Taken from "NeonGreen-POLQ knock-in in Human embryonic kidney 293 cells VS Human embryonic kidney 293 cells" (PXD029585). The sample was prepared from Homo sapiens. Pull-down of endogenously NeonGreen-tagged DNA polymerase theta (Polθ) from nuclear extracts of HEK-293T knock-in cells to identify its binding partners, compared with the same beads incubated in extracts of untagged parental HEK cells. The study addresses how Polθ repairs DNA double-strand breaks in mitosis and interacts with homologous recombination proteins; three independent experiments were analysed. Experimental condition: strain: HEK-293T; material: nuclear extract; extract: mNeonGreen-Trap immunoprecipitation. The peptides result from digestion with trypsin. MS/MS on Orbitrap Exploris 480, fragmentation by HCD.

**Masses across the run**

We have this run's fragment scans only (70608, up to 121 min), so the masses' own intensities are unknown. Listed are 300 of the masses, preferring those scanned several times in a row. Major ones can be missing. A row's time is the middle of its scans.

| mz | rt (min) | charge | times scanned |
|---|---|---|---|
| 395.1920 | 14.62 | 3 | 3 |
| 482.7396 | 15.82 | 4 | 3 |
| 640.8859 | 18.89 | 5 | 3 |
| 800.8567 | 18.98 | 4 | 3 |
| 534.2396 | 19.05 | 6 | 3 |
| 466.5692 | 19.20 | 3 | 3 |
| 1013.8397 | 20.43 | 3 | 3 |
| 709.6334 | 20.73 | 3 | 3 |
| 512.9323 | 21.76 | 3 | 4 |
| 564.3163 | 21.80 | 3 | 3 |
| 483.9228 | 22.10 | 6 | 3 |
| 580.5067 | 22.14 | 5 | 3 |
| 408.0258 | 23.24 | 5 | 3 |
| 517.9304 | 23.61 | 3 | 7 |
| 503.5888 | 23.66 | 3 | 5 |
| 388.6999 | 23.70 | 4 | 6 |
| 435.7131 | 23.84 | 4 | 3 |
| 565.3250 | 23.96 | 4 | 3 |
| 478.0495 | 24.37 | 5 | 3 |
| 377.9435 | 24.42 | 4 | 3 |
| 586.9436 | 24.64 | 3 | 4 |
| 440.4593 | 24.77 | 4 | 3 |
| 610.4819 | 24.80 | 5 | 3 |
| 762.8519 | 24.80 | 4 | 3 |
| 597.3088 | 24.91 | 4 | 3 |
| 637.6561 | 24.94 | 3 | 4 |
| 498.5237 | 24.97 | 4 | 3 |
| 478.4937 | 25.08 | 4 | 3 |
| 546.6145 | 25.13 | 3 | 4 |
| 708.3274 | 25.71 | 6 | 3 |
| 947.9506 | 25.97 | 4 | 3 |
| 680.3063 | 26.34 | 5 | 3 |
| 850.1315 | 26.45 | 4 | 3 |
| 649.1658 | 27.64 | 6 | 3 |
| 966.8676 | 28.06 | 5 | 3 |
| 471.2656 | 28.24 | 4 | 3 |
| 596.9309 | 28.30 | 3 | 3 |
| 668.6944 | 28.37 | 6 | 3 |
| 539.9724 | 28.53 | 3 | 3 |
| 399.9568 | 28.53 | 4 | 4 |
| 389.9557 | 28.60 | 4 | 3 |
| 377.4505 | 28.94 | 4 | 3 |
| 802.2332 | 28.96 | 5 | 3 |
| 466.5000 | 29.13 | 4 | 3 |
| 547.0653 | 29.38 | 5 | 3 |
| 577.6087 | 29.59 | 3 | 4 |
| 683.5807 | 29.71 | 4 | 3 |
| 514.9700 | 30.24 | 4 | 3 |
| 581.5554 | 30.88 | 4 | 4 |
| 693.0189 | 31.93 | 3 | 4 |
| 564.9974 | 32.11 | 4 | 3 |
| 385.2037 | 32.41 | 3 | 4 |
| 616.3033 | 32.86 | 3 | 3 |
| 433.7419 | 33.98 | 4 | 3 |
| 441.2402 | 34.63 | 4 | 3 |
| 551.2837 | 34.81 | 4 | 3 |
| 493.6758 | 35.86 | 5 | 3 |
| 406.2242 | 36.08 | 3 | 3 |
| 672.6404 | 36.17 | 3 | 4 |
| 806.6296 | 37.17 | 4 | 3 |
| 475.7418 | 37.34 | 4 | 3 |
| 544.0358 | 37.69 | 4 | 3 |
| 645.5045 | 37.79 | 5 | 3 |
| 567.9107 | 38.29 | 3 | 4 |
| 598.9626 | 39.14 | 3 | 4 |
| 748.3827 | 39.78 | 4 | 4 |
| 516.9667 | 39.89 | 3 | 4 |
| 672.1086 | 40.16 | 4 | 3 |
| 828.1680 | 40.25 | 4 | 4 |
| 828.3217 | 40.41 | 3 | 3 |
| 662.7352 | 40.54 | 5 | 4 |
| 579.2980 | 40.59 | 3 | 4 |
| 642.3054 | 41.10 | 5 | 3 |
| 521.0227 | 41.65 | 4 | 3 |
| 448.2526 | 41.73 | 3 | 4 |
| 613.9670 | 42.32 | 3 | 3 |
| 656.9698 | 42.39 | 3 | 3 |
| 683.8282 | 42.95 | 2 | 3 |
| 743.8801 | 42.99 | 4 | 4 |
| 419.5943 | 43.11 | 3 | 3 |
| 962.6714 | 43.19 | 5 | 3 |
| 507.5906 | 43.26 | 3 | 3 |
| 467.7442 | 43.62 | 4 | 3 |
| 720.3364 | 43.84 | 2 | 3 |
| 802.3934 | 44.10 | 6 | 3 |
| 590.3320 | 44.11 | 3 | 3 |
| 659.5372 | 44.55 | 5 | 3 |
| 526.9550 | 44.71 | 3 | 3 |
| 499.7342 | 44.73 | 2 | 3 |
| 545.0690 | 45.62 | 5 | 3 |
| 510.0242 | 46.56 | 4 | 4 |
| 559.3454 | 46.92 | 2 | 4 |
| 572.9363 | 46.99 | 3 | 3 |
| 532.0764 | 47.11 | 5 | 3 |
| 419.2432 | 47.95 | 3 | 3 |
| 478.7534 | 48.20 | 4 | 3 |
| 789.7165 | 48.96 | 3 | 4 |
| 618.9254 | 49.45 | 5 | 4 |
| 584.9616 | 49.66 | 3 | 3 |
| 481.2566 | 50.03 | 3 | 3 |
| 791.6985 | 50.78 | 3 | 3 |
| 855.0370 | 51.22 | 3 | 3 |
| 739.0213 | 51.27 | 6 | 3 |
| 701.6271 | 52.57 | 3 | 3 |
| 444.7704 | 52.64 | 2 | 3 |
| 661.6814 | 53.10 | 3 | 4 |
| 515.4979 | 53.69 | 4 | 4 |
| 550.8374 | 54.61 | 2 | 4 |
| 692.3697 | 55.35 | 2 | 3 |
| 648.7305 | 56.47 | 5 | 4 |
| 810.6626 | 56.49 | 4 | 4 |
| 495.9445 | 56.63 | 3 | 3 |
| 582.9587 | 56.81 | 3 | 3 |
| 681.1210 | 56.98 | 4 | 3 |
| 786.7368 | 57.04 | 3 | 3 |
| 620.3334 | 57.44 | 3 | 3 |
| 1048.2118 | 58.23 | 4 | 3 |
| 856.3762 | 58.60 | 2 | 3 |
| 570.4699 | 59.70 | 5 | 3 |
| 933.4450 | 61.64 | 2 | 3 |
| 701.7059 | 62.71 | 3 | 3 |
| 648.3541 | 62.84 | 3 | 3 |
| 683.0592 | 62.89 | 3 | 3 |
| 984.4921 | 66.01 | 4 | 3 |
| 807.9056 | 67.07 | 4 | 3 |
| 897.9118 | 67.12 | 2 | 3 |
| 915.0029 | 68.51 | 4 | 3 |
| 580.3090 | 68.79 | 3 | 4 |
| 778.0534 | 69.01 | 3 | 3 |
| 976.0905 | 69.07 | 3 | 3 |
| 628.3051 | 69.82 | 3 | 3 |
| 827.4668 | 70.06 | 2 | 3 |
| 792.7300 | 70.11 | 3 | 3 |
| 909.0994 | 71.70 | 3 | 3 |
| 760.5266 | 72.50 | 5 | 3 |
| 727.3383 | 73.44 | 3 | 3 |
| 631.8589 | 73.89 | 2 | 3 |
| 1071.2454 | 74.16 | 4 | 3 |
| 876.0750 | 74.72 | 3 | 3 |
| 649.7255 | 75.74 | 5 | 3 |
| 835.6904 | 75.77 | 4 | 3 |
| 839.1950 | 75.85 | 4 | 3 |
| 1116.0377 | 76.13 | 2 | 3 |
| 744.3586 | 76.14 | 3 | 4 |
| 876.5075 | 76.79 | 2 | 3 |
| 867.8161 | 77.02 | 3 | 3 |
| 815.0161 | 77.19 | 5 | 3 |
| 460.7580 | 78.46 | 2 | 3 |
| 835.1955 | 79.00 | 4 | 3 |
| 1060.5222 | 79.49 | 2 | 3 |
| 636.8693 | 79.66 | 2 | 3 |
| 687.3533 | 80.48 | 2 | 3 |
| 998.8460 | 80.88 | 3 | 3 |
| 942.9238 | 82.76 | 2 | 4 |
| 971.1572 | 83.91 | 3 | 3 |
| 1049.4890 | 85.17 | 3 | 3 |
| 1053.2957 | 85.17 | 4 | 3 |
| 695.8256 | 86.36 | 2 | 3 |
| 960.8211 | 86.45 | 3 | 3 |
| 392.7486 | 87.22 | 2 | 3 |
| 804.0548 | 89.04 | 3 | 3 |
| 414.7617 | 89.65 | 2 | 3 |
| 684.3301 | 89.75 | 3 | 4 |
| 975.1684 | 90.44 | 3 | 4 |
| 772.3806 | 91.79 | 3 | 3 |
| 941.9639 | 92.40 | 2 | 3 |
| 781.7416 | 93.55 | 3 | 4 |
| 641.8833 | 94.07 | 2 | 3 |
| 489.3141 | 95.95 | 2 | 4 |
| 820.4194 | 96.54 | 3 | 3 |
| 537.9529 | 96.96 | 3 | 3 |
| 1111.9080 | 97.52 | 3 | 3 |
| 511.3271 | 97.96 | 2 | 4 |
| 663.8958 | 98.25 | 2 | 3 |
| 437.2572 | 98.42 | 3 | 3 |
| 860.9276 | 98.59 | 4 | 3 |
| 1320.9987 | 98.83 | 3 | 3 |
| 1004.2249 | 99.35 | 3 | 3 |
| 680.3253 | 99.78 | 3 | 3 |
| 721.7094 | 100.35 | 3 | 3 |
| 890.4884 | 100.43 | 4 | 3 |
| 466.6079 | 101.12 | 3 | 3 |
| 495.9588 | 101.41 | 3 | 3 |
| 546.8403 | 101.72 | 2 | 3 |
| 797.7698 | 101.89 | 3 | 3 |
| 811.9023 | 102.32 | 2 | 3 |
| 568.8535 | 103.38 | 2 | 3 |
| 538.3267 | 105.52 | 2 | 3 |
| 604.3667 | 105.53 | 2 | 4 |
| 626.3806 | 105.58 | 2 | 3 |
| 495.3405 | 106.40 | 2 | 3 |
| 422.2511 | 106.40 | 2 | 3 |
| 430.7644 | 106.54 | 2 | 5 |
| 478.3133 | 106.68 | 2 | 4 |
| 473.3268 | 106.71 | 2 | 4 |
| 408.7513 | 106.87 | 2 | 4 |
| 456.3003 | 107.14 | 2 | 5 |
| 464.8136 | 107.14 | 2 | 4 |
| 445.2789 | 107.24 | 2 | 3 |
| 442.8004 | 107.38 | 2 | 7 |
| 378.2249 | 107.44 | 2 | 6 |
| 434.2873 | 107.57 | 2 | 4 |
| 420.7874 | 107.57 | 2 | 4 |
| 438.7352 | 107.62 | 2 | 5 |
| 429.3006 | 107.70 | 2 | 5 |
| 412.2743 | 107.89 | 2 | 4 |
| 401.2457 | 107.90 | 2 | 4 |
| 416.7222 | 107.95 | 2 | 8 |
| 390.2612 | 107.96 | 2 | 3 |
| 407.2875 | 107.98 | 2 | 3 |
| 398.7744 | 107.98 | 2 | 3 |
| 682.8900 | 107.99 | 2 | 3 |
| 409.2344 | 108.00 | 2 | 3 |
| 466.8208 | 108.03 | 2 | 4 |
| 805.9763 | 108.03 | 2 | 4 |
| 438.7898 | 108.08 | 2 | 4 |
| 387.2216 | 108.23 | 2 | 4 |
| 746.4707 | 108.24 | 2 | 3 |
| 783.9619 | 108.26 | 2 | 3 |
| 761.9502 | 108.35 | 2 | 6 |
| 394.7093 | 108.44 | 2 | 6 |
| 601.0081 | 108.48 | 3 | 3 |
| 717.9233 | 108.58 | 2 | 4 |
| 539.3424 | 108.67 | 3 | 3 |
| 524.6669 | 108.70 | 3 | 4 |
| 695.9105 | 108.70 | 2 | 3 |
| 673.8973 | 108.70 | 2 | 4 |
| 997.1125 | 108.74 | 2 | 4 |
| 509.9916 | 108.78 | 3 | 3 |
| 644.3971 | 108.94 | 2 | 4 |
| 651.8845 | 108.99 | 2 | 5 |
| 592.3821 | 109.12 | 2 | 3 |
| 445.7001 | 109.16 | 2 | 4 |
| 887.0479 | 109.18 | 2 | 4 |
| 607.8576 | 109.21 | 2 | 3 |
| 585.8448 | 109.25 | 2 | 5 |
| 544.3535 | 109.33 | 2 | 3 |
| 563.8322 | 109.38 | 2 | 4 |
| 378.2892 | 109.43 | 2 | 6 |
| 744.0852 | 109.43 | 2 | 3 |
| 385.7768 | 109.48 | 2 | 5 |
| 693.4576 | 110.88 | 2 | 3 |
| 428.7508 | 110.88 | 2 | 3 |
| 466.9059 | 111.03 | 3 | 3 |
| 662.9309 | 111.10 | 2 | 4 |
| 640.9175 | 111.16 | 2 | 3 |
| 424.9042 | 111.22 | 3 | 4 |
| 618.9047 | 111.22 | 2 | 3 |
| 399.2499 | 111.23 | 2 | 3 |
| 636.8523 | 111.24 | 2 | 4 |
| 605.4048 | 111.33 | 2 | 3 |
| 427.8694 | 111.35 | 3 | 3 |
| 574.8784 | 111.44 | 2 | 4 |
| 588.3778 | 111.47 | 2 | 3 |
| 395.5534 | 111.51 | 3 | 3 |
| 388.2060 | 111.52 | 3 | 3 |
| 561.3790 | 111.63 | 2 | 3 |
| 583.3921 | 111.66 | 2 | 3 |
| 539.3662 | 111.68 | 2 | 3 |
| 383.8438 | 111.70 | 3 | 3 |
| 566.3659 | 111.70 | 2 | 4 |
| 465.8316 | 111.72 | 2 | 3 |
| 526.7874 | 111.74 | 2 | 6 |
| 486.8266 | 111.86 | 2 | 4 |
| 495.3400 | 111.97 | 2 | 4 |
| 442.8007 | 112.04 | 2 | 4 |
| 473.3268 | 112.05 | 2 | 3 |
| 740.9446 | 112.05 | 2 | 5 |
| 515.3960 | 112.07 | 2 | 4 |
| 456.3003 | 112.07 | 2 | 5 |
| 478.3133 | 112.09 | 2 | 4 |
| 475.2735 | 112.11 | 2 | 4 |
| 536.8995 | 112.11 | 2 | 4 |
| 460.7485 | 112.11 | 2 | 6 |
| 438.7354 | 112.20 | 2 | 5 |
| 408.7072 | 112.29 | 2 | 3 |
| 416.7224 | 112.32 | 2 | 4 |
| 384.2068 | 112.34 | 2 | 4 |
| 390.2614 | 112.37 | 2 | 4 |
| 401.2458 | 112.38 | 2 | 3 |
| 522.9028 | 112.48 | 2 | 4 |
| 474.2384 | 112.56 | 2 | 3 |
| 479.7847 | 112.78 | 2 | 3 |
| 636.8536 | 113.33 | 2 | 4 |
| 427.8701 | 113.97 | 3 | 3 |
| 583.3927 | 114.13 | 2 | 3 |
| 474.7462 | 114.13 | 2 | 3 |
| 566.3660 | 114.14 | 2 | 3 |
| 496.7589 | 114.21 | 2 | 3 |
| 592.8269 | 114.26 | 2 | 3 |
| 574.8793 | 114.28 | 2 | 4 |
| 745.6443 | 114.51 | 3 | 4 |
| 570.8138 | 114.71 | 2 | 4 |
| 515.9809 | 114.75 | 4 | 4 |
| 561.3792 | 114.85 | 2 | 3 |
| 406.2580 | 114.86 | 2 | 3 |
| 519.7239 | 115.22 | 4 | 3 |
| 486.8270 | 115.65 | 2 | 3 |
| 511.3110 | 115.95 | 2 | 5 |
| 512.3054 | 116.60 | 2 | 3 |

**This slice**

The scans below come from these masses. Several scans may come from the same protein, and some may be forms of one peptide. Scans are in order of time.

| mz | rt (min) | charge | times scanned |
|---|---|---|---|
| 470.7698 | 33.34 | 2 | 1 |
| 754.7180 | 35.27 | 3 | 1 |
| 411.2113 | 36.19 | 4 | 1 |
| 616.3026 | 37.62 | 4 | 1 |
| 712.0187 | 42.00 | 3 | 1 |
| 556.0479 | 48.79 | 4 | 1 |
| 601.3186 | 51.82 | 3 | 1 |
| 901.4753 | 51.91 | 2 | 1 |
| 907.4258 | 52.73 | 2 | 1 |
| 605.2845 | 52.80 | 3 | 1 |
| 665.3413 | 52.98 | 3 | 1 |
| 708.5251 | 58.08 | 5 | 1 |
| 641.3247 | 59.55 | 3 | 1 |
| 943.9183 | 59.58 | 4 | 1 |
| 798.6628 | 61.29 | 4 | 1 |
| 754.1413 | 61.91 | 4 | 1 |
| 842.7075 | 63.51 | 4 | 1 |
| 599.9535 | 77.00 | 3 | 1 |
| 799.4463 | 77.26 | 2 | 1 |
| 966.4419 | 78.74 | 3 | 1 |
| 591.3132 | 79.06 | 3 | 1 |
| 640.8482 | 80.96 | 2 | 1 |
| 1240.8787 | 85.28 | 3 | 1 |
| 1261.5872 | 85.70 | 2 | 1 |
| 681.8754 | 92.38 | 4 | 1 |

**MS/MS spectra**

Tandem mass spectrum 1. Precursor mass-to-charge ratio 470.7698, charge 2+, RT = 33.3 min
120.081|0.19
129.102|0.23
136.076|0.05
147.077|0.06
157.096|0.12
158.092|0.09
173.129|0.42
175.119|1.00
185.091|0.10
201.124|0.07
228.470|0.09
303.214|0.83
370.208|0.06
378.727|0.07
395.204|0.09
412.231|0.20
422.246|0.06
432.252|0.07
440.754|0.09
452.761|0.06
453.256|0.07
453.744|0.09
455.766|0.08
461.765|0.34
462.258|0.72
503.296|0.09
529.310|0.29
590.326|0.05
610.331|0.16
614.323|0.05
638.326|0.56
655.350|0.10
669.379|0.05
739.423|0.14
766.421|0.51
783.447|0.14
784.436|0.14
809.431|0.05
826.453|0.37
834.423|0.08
Call: [Acetyl]-AAARPSLGR, firm, 99%
Fragment ions:
m/z 157.096: a2
m/z 158.092: y1-NH3
m/z 173.129: int. SL-CO
m/z 175.119: y1
m/z 185.091: b2
m/z 201.124: int. SL
m/z 378.727: y7++
m/z 395.204: b4-NH3
m/z 412.231: b4
m/z 432.252: y4
m/z 461.765: prec-H2O++
m/z 462.258: prec-NH3++
m/z 529.310: y5
m/z 739.423: y7-NH3
m/z 766.421: b8

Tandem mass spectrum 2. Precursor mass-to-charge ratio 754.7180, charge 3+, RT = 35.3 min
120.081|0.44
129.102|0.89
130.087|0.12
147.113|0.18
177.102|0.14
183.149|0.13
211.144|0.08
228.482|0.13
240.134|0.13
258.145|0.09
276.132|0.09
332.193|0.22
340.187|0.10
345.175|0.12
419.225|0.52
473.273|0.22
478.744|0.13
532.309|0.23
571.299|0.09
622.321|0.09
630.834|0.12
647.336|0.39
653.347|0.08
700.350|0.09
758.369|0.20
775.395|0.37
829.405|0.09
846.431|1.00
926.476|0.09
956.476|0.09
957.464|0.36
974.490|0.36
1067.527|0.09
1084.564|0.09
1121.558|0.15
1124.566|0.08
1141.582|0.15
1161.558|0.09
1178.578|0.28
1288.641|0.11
Call: KSEKPLENGTGFQAQDISGQK, firm, 99%
Fragment ions:
m/z 120.081: imm. F
m/z 129.102: y1-H2O
m/z 130.087: y1-NH3
m/z 147.113: y1
m/z 183.149: int. PL-CO
m/z 211.144: int. PL
m/z 258.145: y2-NH3
m/z 276.132: int. FQ
m/z 332.193: y3
m/z 340.187: int. PLE
m/z 345.175: b3
m/z 419.225: y4
m/z 473.273: b4
m/z 478.744: y9-H2O++
m/z 532.309: y5
m/z 571.299: b11++
m/z 647.336: y6
m/z 700.350: b13-NH3++
m/z 758.369: y7-NH3
m/z 775.395: y7
m/z 829.405: y8-NH3
m/z 846.431: y8
m/z 956.476: y9-H2O
m/z 957.464: y9-NH3
m/z 974.490: y9
m/z 1067.527: y20++
m/z 1084.564: b10
m/z 1121.558: y10
m/z 1124.566: b11-NH3
m/z 1141.582: b11
m/z 1161.558: y11-NH3
m/z 1178.578: y11

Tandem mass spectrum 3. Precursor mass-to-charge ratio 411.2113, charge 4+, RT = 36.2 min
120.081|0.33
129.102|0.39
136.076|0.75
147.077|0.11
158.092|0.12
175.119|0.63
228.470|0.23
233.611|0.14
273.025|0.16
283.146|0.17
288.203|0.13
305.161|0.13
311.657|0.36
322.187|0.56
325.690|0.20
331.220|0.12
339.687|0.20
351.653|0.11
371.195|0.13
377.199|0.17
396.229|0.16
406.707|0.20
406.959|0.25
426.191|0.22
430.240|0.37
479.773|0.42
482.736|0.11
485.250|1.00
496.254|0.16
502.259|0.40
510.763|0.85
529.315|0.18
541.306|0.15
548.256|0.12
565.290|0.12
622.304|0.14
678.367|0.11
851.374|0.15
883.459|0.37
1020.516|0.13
Call: HGDRVILGGDHYFR, firm, 99%
Fragment ions:
m/z 120.081: imm. F
m/z 136.076: imm. Y
m/z 158.092: y1-NH3
m/z 175.119: y1
m/z 233.611: b4++
m/z 283.146: b5++
m/z 305.161: y2-NH3
m/z 311.657: y4++
m/z 322.187: y2
m/z 339.687: b6++
m/z 396.229: b7++
m/z 406.707: prec-H2O++++
m/z 406.959: prec-NH3++++
m/z 426.191: y7++
m/z 482.736: y8++
m/z 485.250: y3
m/z 502.259: y13+++
m/z 510.763: b10++
m/z 548.256: b5-NH3
m/z 622.304: y4
m/z 678.367: b6
m/z 851.374: y7
m/z 1020.516: b10

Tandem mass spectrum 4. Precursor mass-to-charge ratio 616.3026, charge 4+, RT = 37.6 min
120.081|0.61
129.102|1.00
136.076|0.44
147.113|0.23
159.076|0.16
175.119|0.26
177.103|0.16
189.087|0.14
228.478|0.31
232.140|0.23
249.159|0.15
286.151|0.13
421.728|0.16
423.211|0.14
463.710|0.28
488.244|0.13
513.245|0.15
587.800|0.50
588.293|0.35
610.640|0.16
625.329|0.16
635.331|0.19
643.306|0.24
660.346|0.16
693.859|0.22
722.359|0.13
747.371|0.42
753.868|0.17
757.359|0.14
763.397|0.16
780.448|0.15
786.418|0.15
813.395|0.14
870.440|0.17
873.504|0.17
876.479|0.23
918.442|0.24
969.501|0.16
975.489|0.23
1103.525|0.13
Call: SEKPLENGTGFQAQDISGQKN[Deamidated]GR, good, 85%
Fragment ions:
m/z 120.081: imm. F
m/z 175.119: y1
m/z 189.087: a2
m/z 232.140: y2
m/z 421.728: y8-H2O++
m/z 488.244: y9++
m/z 587.800: y11++
m/z 643.306: y6-NH3
m/z 660.346: y6
m/z 747.371: y7
m/z 753.868: y14++
m/z 975.489: y9
m/z 1103.525: y10

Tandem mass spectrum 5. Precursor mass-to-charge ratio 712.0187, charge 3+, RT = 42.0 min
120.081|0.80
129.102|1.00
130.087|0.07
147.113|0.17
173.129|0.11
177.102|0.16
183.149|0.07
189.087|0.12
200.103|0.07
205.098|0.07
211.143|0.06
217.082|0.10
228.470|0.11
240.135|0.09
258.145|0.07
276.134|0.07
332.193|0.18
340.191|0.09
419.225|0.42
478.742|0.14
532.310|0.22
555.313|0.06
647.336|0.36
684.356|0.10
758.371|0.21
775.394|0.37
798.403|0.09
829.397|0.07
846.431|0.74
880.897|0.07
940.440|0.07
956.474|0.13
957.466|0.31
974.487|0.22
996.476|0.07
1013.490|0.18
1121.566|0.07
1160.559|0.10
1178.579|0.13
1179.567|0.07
Against scan 2, the neutral mass is about 128.10 Da lighter. Shared peaks include scan 2's y4, y5, y6, y7, y8, y9, y10 and y11. Shifted by that mass: that scan's b3 to 217.082 (b2 here), b10 to 956.474 (b9 here), b11 to 1013.490 (b10 here).
Call: SEKPLENGTGFQAQDISGQK, firm, 99%
Fragment ions:
m/z 120.081: imm. F
m/z 129.102: y1-H2O
m/z 130.087: y1-NH3
m/z 147.113: y1
m/z 177.102: int. GF-CO
m/z 183.149: int. PL-CO
m/z 189.087: a2
m/z 200.103: int. QA
m/z 205.098: int. GF
m/z 211.143: int. PL
m/z 217.082: b2
m/z 258.145: y2-NH3
m/z 276.134: int. FQ
m/z 332.193: y3
m/z 419.225: y4
m/z 478.742: b9++
m/z 532.310: y5
m/z 555.313: b5
m/z 647.336: y6
m/z 684.356: b6
m/z 758.371: y7-NH3
m/z 775.394: y7
m/z 798.403: b7
m/z 846.431: y8
m/z 956.474: b9
m/z 957.466: y9-NH3
m/z 974.487: y9
m/z 1013.490: b10
m/z 1121.566: y10
m/z 1160.559: b11
m/z 1178.579: y11

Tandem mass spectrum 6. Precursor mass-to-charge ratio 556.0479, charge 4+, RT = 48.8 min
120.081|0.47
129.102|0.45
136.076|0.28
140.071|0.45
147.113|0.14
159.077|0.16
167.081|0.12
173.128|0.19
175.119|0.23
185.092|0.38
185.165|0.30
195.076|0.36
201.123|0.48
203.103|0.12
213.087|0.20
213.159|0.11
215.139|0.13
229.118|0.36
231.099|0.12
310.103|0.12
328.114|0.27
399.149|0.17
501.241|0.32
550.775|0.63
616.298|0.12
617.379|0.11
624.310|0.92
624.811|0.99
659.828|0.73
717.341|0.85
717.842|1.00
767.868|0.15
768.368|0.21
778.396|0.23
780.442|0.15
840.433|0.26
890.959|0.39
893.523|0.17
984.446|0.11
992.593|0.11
Call: VELVTGEEDEKVLYSQRVK, good, 90%
Fragment ions:
m/z 129.102: y1-H2O
m/z 136.076: imm. Y
m/z 147.113: y1
m/z 201.123: a2
m/z 229.118: b2
m/z 617.379: y5
m/z 780.442: y6
m/z 840.433: y14++
m/z 890.959: y15++
m/z 893.523: y7
m/z 992.593: y8

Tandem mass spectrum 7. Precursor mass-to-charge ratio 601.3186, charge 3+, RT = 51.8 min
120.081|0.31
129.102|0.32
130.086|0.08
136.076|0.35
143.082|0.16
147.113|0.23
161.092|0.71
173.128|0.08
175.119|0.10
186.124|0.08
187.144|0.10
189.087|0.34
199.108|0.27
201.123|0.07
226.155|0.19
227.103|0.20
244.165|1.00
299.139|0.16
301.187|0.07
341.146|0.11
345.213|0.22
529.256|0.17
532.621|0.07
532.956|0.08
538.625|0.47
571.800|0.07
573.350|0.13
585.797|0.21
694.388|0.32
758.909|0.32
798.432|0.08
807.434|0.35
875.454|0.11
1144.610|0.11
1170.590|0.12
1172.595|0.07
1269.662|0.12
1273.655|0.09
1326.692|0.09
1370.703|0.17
Call: TSPENVQDRFALVTPK, good, 90%
Fragment ions:
m/z 120.081: imm. F
m/z 129.102: y1-H2O
m/z 130.086: y1-NH3
m/z 147.113: y1
m/z 161.092: a2
m/z 173.128: int. VT-CO
m/z 189.087: b2
m/z 199.108: int. TP
m/z 201.123: int. VT
m/z 226.155: y2-H2O
m/z 227.103: int. PE
m/z 244.165: y2
m/z 341.146: int. PEN
m/z 345.213: y3
m/z 538.625: y14+++
m/z 694.388: y12++
m/z 758.909: y13++
m/z 798.432: y14-H2O++
m/z 807.434: y14++

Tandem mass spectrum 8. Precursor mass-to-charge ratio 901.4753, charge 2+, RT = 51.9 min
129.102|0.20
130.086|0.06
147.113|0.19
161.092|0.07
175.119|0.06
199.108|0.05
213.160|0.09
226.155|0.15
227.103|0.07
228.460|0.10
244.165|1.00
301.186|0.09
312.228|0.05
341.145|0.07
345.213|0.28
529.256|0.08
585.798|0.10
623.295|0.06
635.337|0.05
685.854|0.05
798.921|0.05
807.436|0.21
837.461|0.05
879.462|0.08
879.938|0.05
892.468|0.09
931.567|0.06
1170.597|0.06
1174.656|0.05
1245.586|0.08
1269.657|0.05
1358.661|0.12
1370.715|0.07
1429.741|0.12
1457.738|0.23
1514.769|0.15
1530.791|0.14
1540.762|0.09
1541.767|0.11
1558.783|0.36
Same neutral mass as scan 7, at another charge and at about the same time. Shared peaks include that scan's y1, y2, y3 and y14++.
Call: TSPENVQDRFALVTPK, firm, 99%
Fragment ions:
m/z 129.102: y1-H2O
m/z 130.086: y1-NH3
m/z 147.113: y1
m/z 161.092: a2
m/z 199.108: int. TP
m/z 213.160: int. LV
m/z 226.155: y2-H2O
m/z 227.103: int. PE
m/z 244.165: y2
m/z 341.145: int. PEN
m/z 345.213: y3
m/z 623.295: b11++
m/z 798.921: y14-NH3++
m/z 807.436: y14++
m/z 892.468: prec-H2O++
m/z 931.567: y8
m/z 1174.656: y10
m/z 1245.586: b11
m/z 1358.661: b12
m/z 1429.741: a13
m/z 1457.738: b13
m/z 1530.791: a14
m/z 1540.762: b14-H2O
m/z 1541.767: b14-NH3
m/z 1558.783: b14

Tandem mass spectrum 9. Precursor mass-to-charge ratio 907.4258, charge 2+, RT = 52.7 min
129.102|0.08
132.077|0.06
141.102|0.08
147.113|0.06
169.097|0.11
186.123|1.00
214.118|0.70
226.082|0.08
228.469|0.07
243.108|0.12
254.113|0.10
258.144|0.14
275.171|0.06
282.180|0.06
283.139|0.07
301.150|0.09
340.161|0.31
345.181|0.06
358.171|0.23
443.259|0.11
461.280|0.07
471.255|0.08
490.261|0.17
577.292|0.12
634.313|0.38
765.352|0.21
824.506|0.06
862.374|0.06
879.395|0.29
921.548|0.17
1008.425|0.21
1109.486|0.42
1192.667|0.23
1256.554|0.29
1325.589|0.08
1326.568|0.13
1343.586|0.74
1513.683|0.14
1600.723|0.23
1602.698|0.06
Call: NVSGISFTENMGSSQQK, firm, 99%
Fragment ions:
m/z 129.102: y1-H2O
m/z 147.113: y1
m/z 186.123: a2
m/z 214.118: b2
m/z 258.144: y2-NH3
m/z 275.171: y2
m/z 283.139: b3-H2O
m/z 301.150: b3
m/z 340.161: b4-H2O
m/z 358.171: b4
m/z 443.259: a5
m/z 471.255: b5
m/z 490.261: y4
m/z 577.292: y5
m/z 634.313: y6
m/z 765.352: y7
m/z 862.374: y8-NH3
m/z 879.395: y8
m/z 1109.486: y10
m/z 1256.554: y11
m/z 1326.568: y12-NH3
m/z 1343.586: y12
m/z 1513.683: y14
m/z 1600.723: y15

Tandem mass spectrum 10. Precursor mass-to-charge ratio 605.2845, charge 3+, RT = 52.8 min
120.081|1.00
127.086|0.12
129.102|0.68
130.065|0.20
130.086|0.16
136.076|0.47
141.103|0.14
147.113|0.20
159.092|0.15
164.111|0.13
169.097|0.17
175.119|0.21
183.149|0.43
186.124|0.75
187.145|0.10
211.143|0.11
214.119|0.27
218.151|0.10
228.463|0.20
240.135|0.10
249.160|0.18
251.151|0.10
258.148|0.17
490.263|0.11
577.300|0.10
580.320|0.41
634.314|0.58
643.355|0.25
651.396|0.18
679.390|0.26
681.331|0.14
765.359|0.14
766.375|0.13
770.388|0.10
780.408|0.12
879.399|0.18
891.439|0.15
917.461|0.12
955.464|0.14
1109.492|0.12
The same neutral mass as scan 9, at another charge and at about the same time. The peaks in common include that scan's b2, y1, y4, y5, y6, y7, y8 and y10.
Call: NVSGISFTENMGSSQQK, firm, 99%
Fragment ions:
m/z 120.081: imm. F
m/z 129.102: y1-H2O
m/z 130.086: y1-NH3
m/z 147.113: y1
m/z 186.124: a2
m/z 214.119: b2
m/z 258.148: y2-NH3
m/z 490.263: y4
m/z 577.300: y5
m/z 634.314: y6
m/z 765.359: y7
m/z 879.399: y8
m/z 1109.492: y10

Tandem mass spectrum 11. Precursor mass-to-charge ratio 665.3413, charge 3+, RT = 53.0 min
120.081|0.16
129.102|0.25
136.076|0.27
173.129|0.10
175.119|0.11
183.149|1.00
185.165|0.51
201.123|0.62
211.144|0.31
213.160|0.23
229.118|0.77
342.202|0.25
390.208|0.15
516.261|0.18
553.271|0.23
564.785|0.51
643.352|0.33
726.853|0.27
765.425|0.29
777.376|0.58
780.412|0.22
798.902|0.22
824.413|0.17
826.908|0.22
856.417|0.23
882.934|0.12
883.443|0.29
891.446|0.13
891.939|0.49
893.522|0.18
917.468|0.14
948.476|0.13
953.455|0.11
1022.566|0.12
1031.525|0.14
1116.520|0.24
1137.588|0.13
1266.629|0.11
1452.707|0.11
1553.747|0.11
Relative to scan 6, this peptide measures about 227.16 Da lighter. The peaks in common include scan 6's b2. Moved by the same mass, divided by the ion's charge: that scan's y5 to 390.208 (y3 here), y6 to 553.271 (y4 here), y8 to 765.425 (y6 here), y14++ to 726.853 (y12++ here), y15++ to 777.376 (y13++ here).
Call: VELVTGEEDEKVLYSQR, firm, 99%
Fragment ions:
m/z 136.076: imm. Y
m/z 175.119: y1
m/z 185.165: int. LV-CO
m/z 201.123: a2
m/z 213.160: int. LV
m/z 229.118: b2
m/z 342.202: b3
m/z 390.208: y3
m/z 553.271: y4
m/z 726.853: y12++
m/z 765.425: y6
m/z 777.376: y13++
m/z 826.908: y14++
m/z 883.443: y15++
m/z 893.522: y7
m/z 1022.566: y8
m/z 1137.588: y9
m/z 1266.629: y10
m/z 1452.707: y12
m/z 1553.747: y13

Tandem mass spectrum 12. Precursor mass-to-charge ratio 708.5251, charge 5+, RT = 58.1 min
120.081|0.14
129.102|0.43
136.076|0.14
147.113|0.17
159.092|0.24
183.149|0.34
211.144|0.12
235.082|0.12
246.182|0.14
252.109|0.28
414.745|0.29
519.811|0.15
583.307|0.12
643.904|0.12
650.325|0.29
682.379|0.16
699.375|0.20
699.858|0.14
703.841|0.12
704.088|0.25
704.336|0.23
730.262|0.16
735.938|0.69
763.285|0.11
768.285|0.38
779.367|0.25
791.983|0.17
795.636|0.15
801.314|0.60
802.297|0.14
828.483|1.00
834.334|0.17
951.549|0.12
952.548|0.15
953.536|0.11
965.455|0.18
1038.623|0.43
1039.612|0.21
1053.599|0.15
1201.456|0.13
Call: NHETDGGSAHGDDDDDGPHFEPVVPLPDKIEVK, good, 90%
Fragment ions:
m/z 120.081: imm. F
m/z 129.102: y1-H2O
m/z 147.113: y1
m/z 183.149: int. PL-CO
m/z 211.144: int. PL
m/z 235.082: b2-NH3
m/z 246.182: y2
m/z 252.109: b2
m/z 414.745: y7++
m/z 519.811: y9++
m/z 583.307: int. PDKIE
m/z 643.904: b19+++
m/z 682.379: int. PDKIEV
m/z 735.938: b21+++
m/z 768.285: b22+++
m/z 801.314: b23+++
m/z 828.483: y7
m/z 834.334: b24+++
m/z 1038.623: y9
m/z 1201.456: b23++

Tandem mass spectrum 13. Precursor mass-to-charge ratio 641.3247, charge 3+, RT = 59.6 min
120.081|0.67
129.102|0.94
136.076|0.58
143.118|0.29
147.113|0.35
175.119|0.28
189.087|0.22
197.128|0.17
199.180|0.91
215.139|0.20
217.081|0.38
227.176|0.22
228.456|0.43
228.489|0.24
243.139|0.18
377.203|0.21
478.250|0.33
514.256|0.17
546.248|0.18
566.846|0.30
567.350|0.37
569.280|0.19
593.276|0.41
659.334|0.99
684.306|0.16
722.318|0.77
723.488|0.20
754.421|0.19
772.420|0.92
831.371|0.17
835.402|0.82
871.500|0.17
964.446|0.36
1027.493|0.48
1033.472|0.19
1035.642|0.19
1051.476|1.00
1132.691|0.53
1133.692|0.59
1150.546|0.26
Call: NKESSLLVSELEDTTEK, firm, 99%
Fragment ions:
m/z 129.102: y1-H2O
m/z 147.113: y1
m/z 189.087: int. ES-CO
m/z 199.180: int. LL-CO
m/z 217.081: int. ES
m/z 227.176: int. LL
m/z 377.203: y3
m/z 478.250: y4
m/z 546.248: b5
m/z 593.276: y5
m/z 659.334: b6
m/z 722.318: y6
m/z 772.420: b7
m/z 835.402: y7
m/z 964.446: y8
m/z 1033.472: y9-H2O
m/z 1051.476: y9
m/z 1150.546: y10
Probable second peptide in the scan: AVPGTDLKIPVFDAGHER [z=3] - y1 175.119, y5 569.280, y6 684.306, y7 831.371, y9 1027.493

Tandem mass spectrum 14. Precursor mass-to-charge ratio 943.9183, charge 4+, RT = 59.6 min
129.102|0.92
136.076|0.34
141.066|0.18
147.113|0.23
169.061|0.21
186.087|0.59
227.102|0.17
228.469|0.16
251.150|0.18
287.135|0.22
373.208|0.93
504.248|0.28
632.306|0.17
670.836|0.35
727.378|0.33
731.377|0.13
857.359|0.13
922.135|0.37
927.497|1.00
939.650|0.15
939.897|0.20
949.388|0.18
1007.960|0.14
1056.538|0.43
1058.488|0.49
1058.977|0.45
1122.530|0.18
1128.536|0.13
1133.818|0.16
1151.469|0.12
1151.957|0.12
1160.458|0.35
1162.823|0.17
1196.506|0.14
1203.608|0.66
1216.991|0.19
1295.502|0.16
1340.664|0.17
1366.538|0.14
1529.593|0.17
Call: ANTSGDFEKDDDAYKTEDSDDIHFEPVVQMPEK, firm, 99%
Fragment ions:
m/z 129.102: y1-H2O
m/z 136.076: imm. Y
m/z 147.113: y1
m/z 169.061: b2-NH3
m/z 186.087: b2
m/z 227.102: int. EP
m/z 251.150: int. IH
m/z 287.135: b3
m/z 373.208: y3
m/z 504.248: y4
m/z 632.306: y5
m/z 670.836: y11++
m/z 727.378: y12++
m/z 731.377: y6
m/z 857.359: b23+++
m/z 927.497: y8
m/z 949.388: b25+++
m/z 1007.960: y17++
m/z 1056.538: y9
m/z 1058.488: y18++
m/z 1122.530: y19++
m/z 1160.458: b21++
m/z 1203.608: y10
m/z 1216.991: b22++
m/z 1295.502: b12
m/z 1340.664: y11
m/z 1366.538: b13
m/z 1529.593: b14

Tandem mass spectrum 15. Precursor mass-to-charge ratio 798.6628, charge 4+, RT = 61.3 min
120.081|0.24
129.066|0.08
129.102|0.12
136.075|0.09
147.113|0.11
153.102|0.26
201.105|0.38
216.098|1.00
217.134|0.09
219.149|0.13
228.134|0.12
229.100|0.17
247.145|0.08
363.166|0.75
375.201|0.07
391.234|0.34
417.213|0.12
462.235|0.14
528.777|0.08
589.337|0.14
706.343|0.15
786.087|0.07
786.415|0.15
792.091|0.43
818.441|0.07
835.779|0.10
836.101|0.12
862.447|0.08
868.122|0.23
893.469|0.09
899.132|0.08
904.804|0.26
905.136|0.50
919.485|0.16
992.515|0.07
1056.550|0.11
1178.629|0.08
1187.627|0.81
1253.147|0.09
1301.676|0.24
Call: TNFVQPMPGEGLR[Methyl]PSLPTQAHTTQPTPFK, speculative, 20% / TNFVQPMPGE[Methyl]GLRPSLPTQAHTTQPTPFK, speculative, 10%
The fragments leave the site open.
Fragment ions, assuming the first:
m/z 120.081: imm. F
m/z 129.102: y1-H2O
m/z 147.113: y1
m/z 201.105: int. PM-CO
m/z 216.098: b2
m/z 219.149: int. FV-CO
m/z 228.134: int. VQ
m/z 229.100: int. PM
m/z 247.145: int. FV
m/z 363.166: b3
m/z 375.201: int. FVQ
m/z 391.234: y3
m/z 462.235: b4
m/z 528.777: y9++
m/z 589.337: y5
m/z 792.091: y22+++
m/z 818.441: y7
m/z 835.779: y23+++
m/z 868.122: y24+++
m/z 919.485: y8
m/z 1056.550: y9
m/z 1178.629: y22-H2O++
m/z 1187.627: y22++
m/z 1253.147: y23++
m/z 1301.676: y24++

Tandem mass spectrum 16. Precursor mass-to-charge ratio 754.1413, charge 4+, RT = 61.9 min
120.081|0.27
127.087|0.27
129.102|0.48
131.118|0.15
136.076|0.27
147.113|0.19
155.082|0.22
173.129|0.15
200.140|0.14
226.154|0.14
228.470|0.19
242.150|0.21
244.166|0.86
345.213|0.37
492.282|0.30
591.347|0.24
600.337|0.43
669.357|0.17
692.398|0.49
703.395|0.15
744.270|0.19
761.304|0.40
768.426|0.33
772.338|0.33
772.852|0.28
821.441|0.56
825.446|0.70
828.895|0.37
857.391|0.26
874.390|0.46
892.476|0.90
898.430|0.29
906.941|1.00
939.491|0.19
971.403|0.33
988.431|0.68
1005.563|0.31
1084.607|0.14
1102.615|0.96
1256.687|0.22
Call: KCVSCQNLNPSNKELVGPPLAETVFTPK, good, 90%
Fragment ions:
m/z 120.081: imm. F
m/z 127.087: int. GP-CO
m/z 129.102: y1-H2O
m/z 147.113: y1
m/z 155.082: int. GP
m/z 226.154: y2-H2O
m/z 244.166: y2
m/z 345.213: y3
m/z 492.282: y4
m/z 591.347: y5
m/z 600.337: y11++
m/z 669.357: int. PSNKEL
m/z 692.398: y6
m/z 821.441: y7
m/z 892.476: y8
m/z 1005.563: y9
m/z 1084.607: y10-H2O
m/z 1102.615: y10
m/z 1256.687: y12

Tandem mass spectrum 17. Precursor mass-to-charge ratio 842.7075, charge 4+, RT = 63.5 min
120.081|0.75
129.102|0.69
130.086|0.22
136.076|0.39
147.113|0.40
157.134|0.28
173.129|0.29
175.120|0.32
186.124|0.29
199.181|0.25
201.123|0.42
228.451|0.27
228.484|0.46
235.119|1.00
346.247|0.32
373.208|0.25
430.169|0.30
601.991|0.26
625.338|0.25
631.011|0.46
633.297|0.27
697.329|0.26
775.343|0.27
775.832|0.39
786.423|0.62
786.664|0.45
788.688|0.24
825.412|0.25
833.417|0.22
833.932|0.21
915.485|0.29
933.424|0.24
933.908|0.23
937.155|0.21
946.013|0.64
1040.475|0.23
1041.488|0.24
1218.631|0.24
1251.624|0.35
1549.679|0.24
Call: LIPHVTSAISTELDPHGMSASPSVISRPIVQK, tentative, 60%
Fragment ions:
m/z 129.102: y1-H2O
m/z 130.086: y1-NH3
m/z 147.113: y1
m/z 199.181: a2
m/z 625.338: b12++
m/z 631.011: y18+++
m/z 946.013: y18++
m/z 1218.631: y23++

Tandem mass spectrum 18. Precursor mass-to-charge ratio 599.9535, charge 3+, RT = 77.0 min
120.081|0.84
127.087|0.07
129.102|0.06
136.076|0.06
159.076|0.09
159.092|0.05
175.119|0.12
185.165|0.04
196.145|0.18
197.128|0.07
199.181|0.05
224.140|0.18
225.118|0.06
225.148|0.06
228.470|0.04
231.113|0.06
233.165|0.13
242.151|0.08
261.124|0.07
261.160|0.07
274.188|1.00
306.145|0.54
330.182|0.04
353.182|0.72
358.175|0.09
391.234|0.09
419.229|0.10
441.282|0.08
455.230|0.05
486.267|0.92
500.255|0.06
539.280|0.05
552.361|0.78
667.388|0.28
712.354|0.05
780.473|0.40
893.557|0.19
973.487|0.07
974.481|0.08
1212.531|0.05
Call: VWLWTACDFADGERK via the M+1 peak, tentative, 55%
Fragment ions:
m/z 120.081: imm. F
m/z 129.102: y1-H2O
m/z 159.092: imm. W
m/z 1212.531: y11

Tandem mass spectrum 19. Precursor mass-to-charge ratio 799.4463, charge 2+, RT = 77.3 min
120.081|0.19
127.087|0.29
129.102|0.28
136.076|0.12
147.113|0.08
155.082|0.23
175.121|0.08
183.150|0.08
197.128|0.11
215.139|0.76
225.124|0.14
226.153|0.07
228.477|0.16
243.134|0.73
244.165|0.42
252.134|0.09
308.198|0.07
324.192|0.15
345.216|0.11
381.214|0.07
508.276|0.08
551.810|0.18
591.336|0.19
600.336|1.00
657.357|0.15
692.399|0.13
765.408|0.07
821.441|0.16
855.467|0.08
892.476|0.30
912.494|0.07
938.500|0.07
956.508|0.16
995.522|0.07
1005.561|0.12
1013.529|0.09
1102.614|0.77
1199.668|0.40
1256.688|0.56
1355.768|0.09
Against scan 16, this peptide measures about 1415.66 Da lighter. Recurring here: that scan's y3, y6, y7, y8, y9, y10, y11++ and y12.
Call: ELVGPPLAETVFTPK, firm, 99%
Fragment ions:
m/z 120.081: imm. F
m/z 127.087: int. GP-CO
m/z 129.102: y1-H2O
m/z 147.113: y1
m/z 155.082: int. GP
m/z 215.139: a2
m/z 225.124: b2-H2O
m/z 226.153: y2-H2O
m/z 243.134: b2
m/z 244.165: y2
m/z 252.134: int. GPP
m/z 308.198: int. PPL
m/z 324.192: b3-H2O
m/z 345.216: y3
m/z 381.214: b4-H2O
m/z 508.276: int. PPLAE
m/z 551.810: y10++
m/z 591.336: y11-H2O++
m/z 600.336: y11++
m/z 692.399: y6
m/z 821.441: y7
m/z 892.476: y8
m/z 1005.561: y9
m/z 1102.614: y10
m/z 1199.668: y11
m/z 1256.688: y12
m/z 1355.768: y13

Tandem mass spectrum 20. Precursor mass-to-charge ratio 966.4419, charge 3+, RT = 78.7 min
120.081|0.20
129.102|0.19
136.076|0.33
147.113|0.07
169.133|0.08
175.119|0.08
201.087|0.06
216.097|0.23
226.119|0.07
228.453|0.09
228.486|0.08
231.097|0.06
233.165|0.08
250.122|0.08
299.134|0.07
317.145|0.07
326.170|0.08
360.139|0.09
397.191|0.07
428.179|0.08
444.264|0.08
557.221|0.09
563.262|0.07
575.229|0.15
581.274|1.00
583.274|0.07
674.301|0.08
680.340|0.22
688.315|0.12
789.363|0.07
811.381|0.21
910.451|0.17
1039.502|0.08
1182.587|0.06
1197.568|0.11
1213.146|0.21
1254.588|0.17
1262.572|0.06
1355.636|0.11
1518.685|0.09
Call: SQTEEITSTTDSVYTGGTEVMVPSFCK, firm, 99%
Fragment ions:
m/z 120.081: imm. F
m/z 129.102: y1-H2O
m/z 136.076: imm. Y
m/z 147.113: y1
m/z 216.097: b2
m/z 231.097: int. TE
m/z 250.122: y2
m/z 299.134: b3-H2O
m/z 317.145: b3
m/z 360.139: int. TEE
m/z 397.191: y3
m/z 428.179: b4-H2O
m/z 557.221: b5-H2O
m/z 563.262: y5-H2O
m/z 575.229: b5
m/z 581.274: y5
m/z 680.340: y6
m/z 688.315: b6
m/z 789.363: b7
m/z 811.381: y7
m/z 910.451: y8
m/z 1039.502: y9
m/z 1197.568: y11
m/z 1254.588: y12
m/z 1355.636: y13
m/z 1518.685: y14

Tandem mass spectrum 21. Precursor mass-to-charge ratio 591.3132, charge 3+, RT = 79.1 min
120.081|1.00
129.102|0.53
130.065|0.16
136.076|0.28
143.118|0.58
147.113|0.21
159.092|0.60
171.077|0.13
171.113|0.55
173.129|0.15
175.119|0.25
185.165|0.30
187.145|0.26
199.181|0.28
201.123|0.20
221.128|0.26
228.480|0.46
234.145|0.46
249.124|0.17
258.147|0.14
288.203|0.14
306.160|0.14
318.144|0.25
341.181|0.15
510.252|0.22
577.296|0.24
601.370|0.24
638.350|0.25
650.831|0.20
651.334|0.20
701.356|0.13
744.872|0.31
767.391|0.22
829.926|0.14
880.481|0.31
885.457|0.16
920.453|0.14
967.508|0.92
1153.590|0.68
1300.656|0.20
Call: LGISTFWSLEKFESK, firm, 99%
Fragment ions:
m/z 120.081: imm. F
m/z 129.102: y1-H2O
m/z 143.118: a2
m/z 147.113: y1
m/z 159.092: imm. W
m/z 171.113: b2
m/z 173.129: int. IS-CO
m/z 201.123: int. IS
m/z 221.128: int. TF-CO
m/z 234.145: y2
m/z 249.124: int. TF
m/z 258.147: int. EK
m/z 510.252: y4
m/z 577.296: y9++
m/z 638.350: y5
m/z 650.831: y10++
m/z 651.334: y10++ iso1
m/z 701.356: y11++
m/z 744.872: y12++
m/z 767.391: y6
m/z 829.926: y14++
m/z 880.481: y7
m/z 967.508: y8
m/z 1153.590: y9
m/z 1300.656: y10

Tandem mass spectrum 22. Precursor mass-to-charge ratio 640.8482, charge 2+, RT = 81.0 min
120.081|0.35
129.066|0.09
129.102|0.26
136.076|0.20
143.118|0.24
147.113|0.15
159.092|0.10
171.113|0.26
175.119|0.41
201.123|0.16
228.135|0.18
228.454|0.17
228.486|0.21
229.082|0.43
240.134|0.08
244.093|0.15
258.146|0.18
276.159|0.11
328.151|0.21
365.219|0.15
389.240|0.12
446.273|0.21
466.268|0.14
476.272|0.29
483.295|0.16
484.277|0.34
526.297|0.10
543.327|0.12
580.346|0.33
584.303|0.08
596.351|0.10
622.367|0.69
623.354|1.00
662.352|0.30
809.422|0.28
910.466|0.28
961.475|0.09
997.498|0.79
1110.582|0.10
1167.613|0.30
Relative to scan 21, this peptide measures about 491.24 Da lighter. Recurring here: scan 21's b2 and y1. Moved by the same mass: scan 21's y6 to 276.159 (y2 here), y7 to 389.240 (y3 here), y8 to 476.272 (y4 here), y9 to 662.352 (y5 here), y10 to 809.422 (y6 here).
Call: LGISTFWSLEK, firm, 99%
Fragment ions:
m/z 120.081: imm. F
m/z 129.102: y1-H2O
m/z 143.118: a2
m/z 147.113: y1
m/z 159.092: imm. W
m/z 171.113: b2
m/z 258.146: y2-H2O
m/z 276.159: y2
m/z 389.240: y3
m/z 476.272: y4
m/z 584.303: y10++
m/z 662.352: y5
m/z 809.422: y6
m/z 910.466: y7
m/z 997.498: y8
m/z 1110.582: y9
m/z 1167.613: y10

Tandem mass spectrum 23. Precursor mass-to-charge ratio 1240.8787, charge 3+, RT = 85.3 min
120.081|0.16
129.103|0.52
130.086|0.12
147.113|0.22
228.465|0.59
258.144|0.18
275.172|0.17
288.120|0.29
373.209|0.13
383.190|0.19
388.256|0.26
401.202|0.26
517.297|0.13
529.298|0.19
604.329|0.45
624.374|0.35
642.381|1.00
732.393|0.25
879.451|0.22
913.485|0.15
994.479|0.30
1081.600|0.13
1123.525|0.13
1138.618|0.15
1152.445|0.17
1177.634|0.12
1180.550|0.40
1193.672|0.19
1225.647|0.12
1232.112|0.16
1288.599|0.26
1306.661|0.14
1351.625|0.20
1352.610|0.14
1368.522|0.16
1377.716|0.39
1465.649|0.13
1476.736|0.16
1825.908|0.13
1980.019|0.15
Call: ADTLKLPPTFFCGVCSDTDEDNGNGEDFQSELQK, good, 90%
Fragment ions:
m/z 120.081: imm. F
m/z 129.103: y1-H2O
m/z 130.086: y1-NH3
m/z 147.113: y1
m/z 258.144: y2-NH3
m/z 275.172: y2
m/z 288.120: b3
m/z 373.209: a4
m/z 383.190: b4-H2O
m/z 388.256: y3
m/z 401.202: b4
m/z 517.297: y4
m/z 529.298: b5
m/z 604.329: y5
m/z 624.374: b6-H2O
m/z 642.381: b6
m/z 732.393: y6
m/z 879.451: y7
m/z 994.479: y8
m/z 1123.525: y9
m/z 1180.550: y10
m/z 1351.625: y12
m/z 1465.649: y13

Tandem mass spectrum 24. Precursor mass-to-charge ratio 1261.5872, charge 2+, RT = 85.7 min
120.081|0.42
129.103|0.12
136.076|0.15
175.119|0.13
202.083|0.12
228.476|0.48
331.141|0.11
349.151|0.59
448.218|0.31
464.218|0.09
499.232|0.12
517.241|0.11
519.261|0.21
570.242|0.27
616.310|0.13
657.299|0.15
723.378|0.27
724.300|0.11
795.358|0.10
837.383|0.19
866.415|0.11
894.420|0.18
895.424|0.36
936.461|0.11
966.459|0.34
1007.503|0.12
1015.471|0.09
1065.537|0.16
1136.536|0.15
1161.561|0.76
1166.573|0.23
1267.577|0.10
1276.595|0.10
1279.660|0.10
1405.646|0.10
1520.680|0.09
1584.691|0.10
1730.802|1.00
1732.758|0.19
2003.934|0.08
Call: NSFVASSVPLDEDPQVIEMMADK, firm, 99%
Fragment ions:
m/z 120.081: imm. F
m/z 129.103: y1-H2O
m/z 202.083: b2
m/z 331.141: b3-H2O
m/z 349.151: b3
m/z 448.218: b4
m/z 464.218: y4
m/z 519.261: b5
m/z 570.242: int. PLDED
m/z 724.300: y6
m/z 837.383: y7
m/z 936.461: y8
m/z 1161.561: y10
m/z 1276.595: y11
m/z 1405.646: y12
m/z 1520.680: y13
m/z 1730.802: y15
m/z 2003.934: y18

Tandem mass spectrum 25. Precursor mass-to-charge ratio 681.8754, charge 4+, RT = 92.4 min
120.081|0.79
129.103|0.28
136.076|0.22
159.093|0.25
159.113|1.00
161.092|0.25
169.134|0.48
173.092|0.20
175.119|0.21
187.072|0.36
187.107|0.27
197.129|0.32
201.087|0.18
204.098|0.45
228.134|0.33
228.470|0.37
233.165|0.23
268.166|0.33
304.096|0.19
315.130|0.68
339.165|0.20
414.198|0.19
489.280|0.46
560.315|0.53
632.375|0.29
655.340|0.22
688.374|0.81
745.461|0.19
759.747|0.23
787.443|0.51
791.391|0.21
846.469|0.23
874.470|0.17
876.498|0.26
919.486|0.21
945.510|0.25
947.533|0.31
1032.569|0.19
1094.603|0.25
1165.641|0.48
Call: SVFIPYRESVLTWLLKESLGGNSK via the M+1 peak, tentative, 60%
Fragment ions:
m/z 120.081: imm. F
m/z 129.103: y1-H2O
m/z 136.076: imm. Y
m/z 159.093: imm. W
m/z 159.113: a2
m/z 187.107: b2
m/z 228.134: int. LGG
m/z 688.374: b12-NH3++
m/z 759.747: y20+++
m/z 791.391: y8
m/z 846.469: b14++
m/z 919.486: y9
m/z 1032.569: y10

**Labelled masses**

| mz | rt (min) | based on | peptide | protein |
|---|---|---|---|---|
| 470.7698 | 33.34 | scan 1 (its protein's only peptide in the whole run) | [Acetyl]-AAARPSLGR | ISOC2 (rests on one peptide) |
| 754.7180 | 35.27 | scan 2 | KSEKPLENGTGFQAQDISGQK | RANBP2 |
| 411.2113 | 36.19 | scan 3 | HGDRVILGGDHYFR | KIF14 |
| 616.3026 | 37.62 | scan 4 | SEKPLENGTGFQAQDISGQKN[Deamidated]GR | RANBP2 |
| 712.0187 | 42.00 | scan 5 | SEKPLENGTGFQAQDISGQK | RANBP2 |
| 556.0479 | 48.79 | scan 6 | VELVTGEEDEKVLYSQRVK | RANBP2 |
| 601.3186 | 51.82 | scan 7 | TSPENVQDRFALVTPK | RANBP2 |
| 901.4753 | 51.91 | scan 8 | TSPENVQDRFALVTPK | RANBP2 |
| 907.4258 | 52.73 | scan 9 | NVSGISFTENMGSSQQK | RANBP2 |
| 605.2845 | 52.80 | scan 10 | NVSGISFTENMGSSQQK | RANBP2 |
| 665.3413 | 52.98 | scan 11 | VELVTGEEDEKVLYSQR | RANBP2 |
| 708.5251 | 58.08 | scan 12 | NHETDGGSAHGDDDDDGPHFEPVVPLPDKIEVK | RANBP2 |
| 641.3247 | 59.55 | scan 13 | NKESSLLVSELEDTTEK | KIF14 |
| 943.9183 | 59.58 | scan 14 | ANTSGDFEKDDDAYKTEDSDDIHFEPVVQMPEK | RANBP2 (or a close relative) |
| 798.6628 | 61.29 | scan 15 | TNFVQPMPGEGLR[Methyl]PSLPTQAHTTQPTPFK (only a guess) | RANBP2, if the peptide is right |
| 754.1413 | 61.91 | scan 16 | KCVSCQNLNPSNKELVGPPLAETVFTPK | RANBP2 |
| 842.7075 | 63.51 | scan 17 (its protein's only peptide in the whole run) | LIPHVTSAISTELDPHGMSASPSVISRPIVQK (uncertain) | KIAA1958, if the peptide is right (rests on one peptide) |
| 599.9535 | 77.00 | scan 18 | VWLWTACDFADGERK via the M+1 peak (uncertain) | RANBP2, if the peptide is right |
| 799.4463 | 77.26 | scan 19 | ELVGPPLAETVFTPK | RANBP2 |
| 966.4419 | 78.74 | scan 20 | SQTEEITSTTDSVYTGGTEVMVPSFCK | RANBP2 |
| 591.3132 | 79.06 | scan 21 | LGISTFWSLEKFESK | KIF14 |
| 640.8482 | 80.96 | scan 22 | LGISTFWSLEK | KIF14 |
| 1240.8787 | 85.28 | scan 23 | ADTLKLPPTFFCGVCSDTDEDNGNGEDFQSELQK | RANBP2 |
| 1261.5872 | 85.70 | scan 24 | NSFVASSVPLDEDPQVIEMMADK | KIF14 |
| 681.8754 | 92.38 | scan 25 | SVFIPYRESVLTWLLKESLGGNSK via the M+1 peak (uncertain) | KIF14, if the peptide is right |

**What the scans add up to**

- Scans 2, 4, 5, 6, 7, 8, 9, 10, 11, 12, 14, 16, 19, 20 and 23: 13 peptides of E3 SUMO-protein ligase RanBP2 (RANBP2, P49792). These scans cover residues 1105-1121, 1153-1185, 1371-1414, 1911-1934, 1990-2041, 2726-2759 and 2766-2792 of its 3224 residues. 1 of the peptides could also come from a close relative. Scans 15 and 18 may belong here too.
- Scans 3, 13, 21, 22 and 24: 5 peptides of Kinesin-like protein KIF14 (KIF14, Q15058). These scans cover residues 97-113, 172-194, 884-897 and 1132-1146 of its 1648 residues. Scan 25 may belong here too.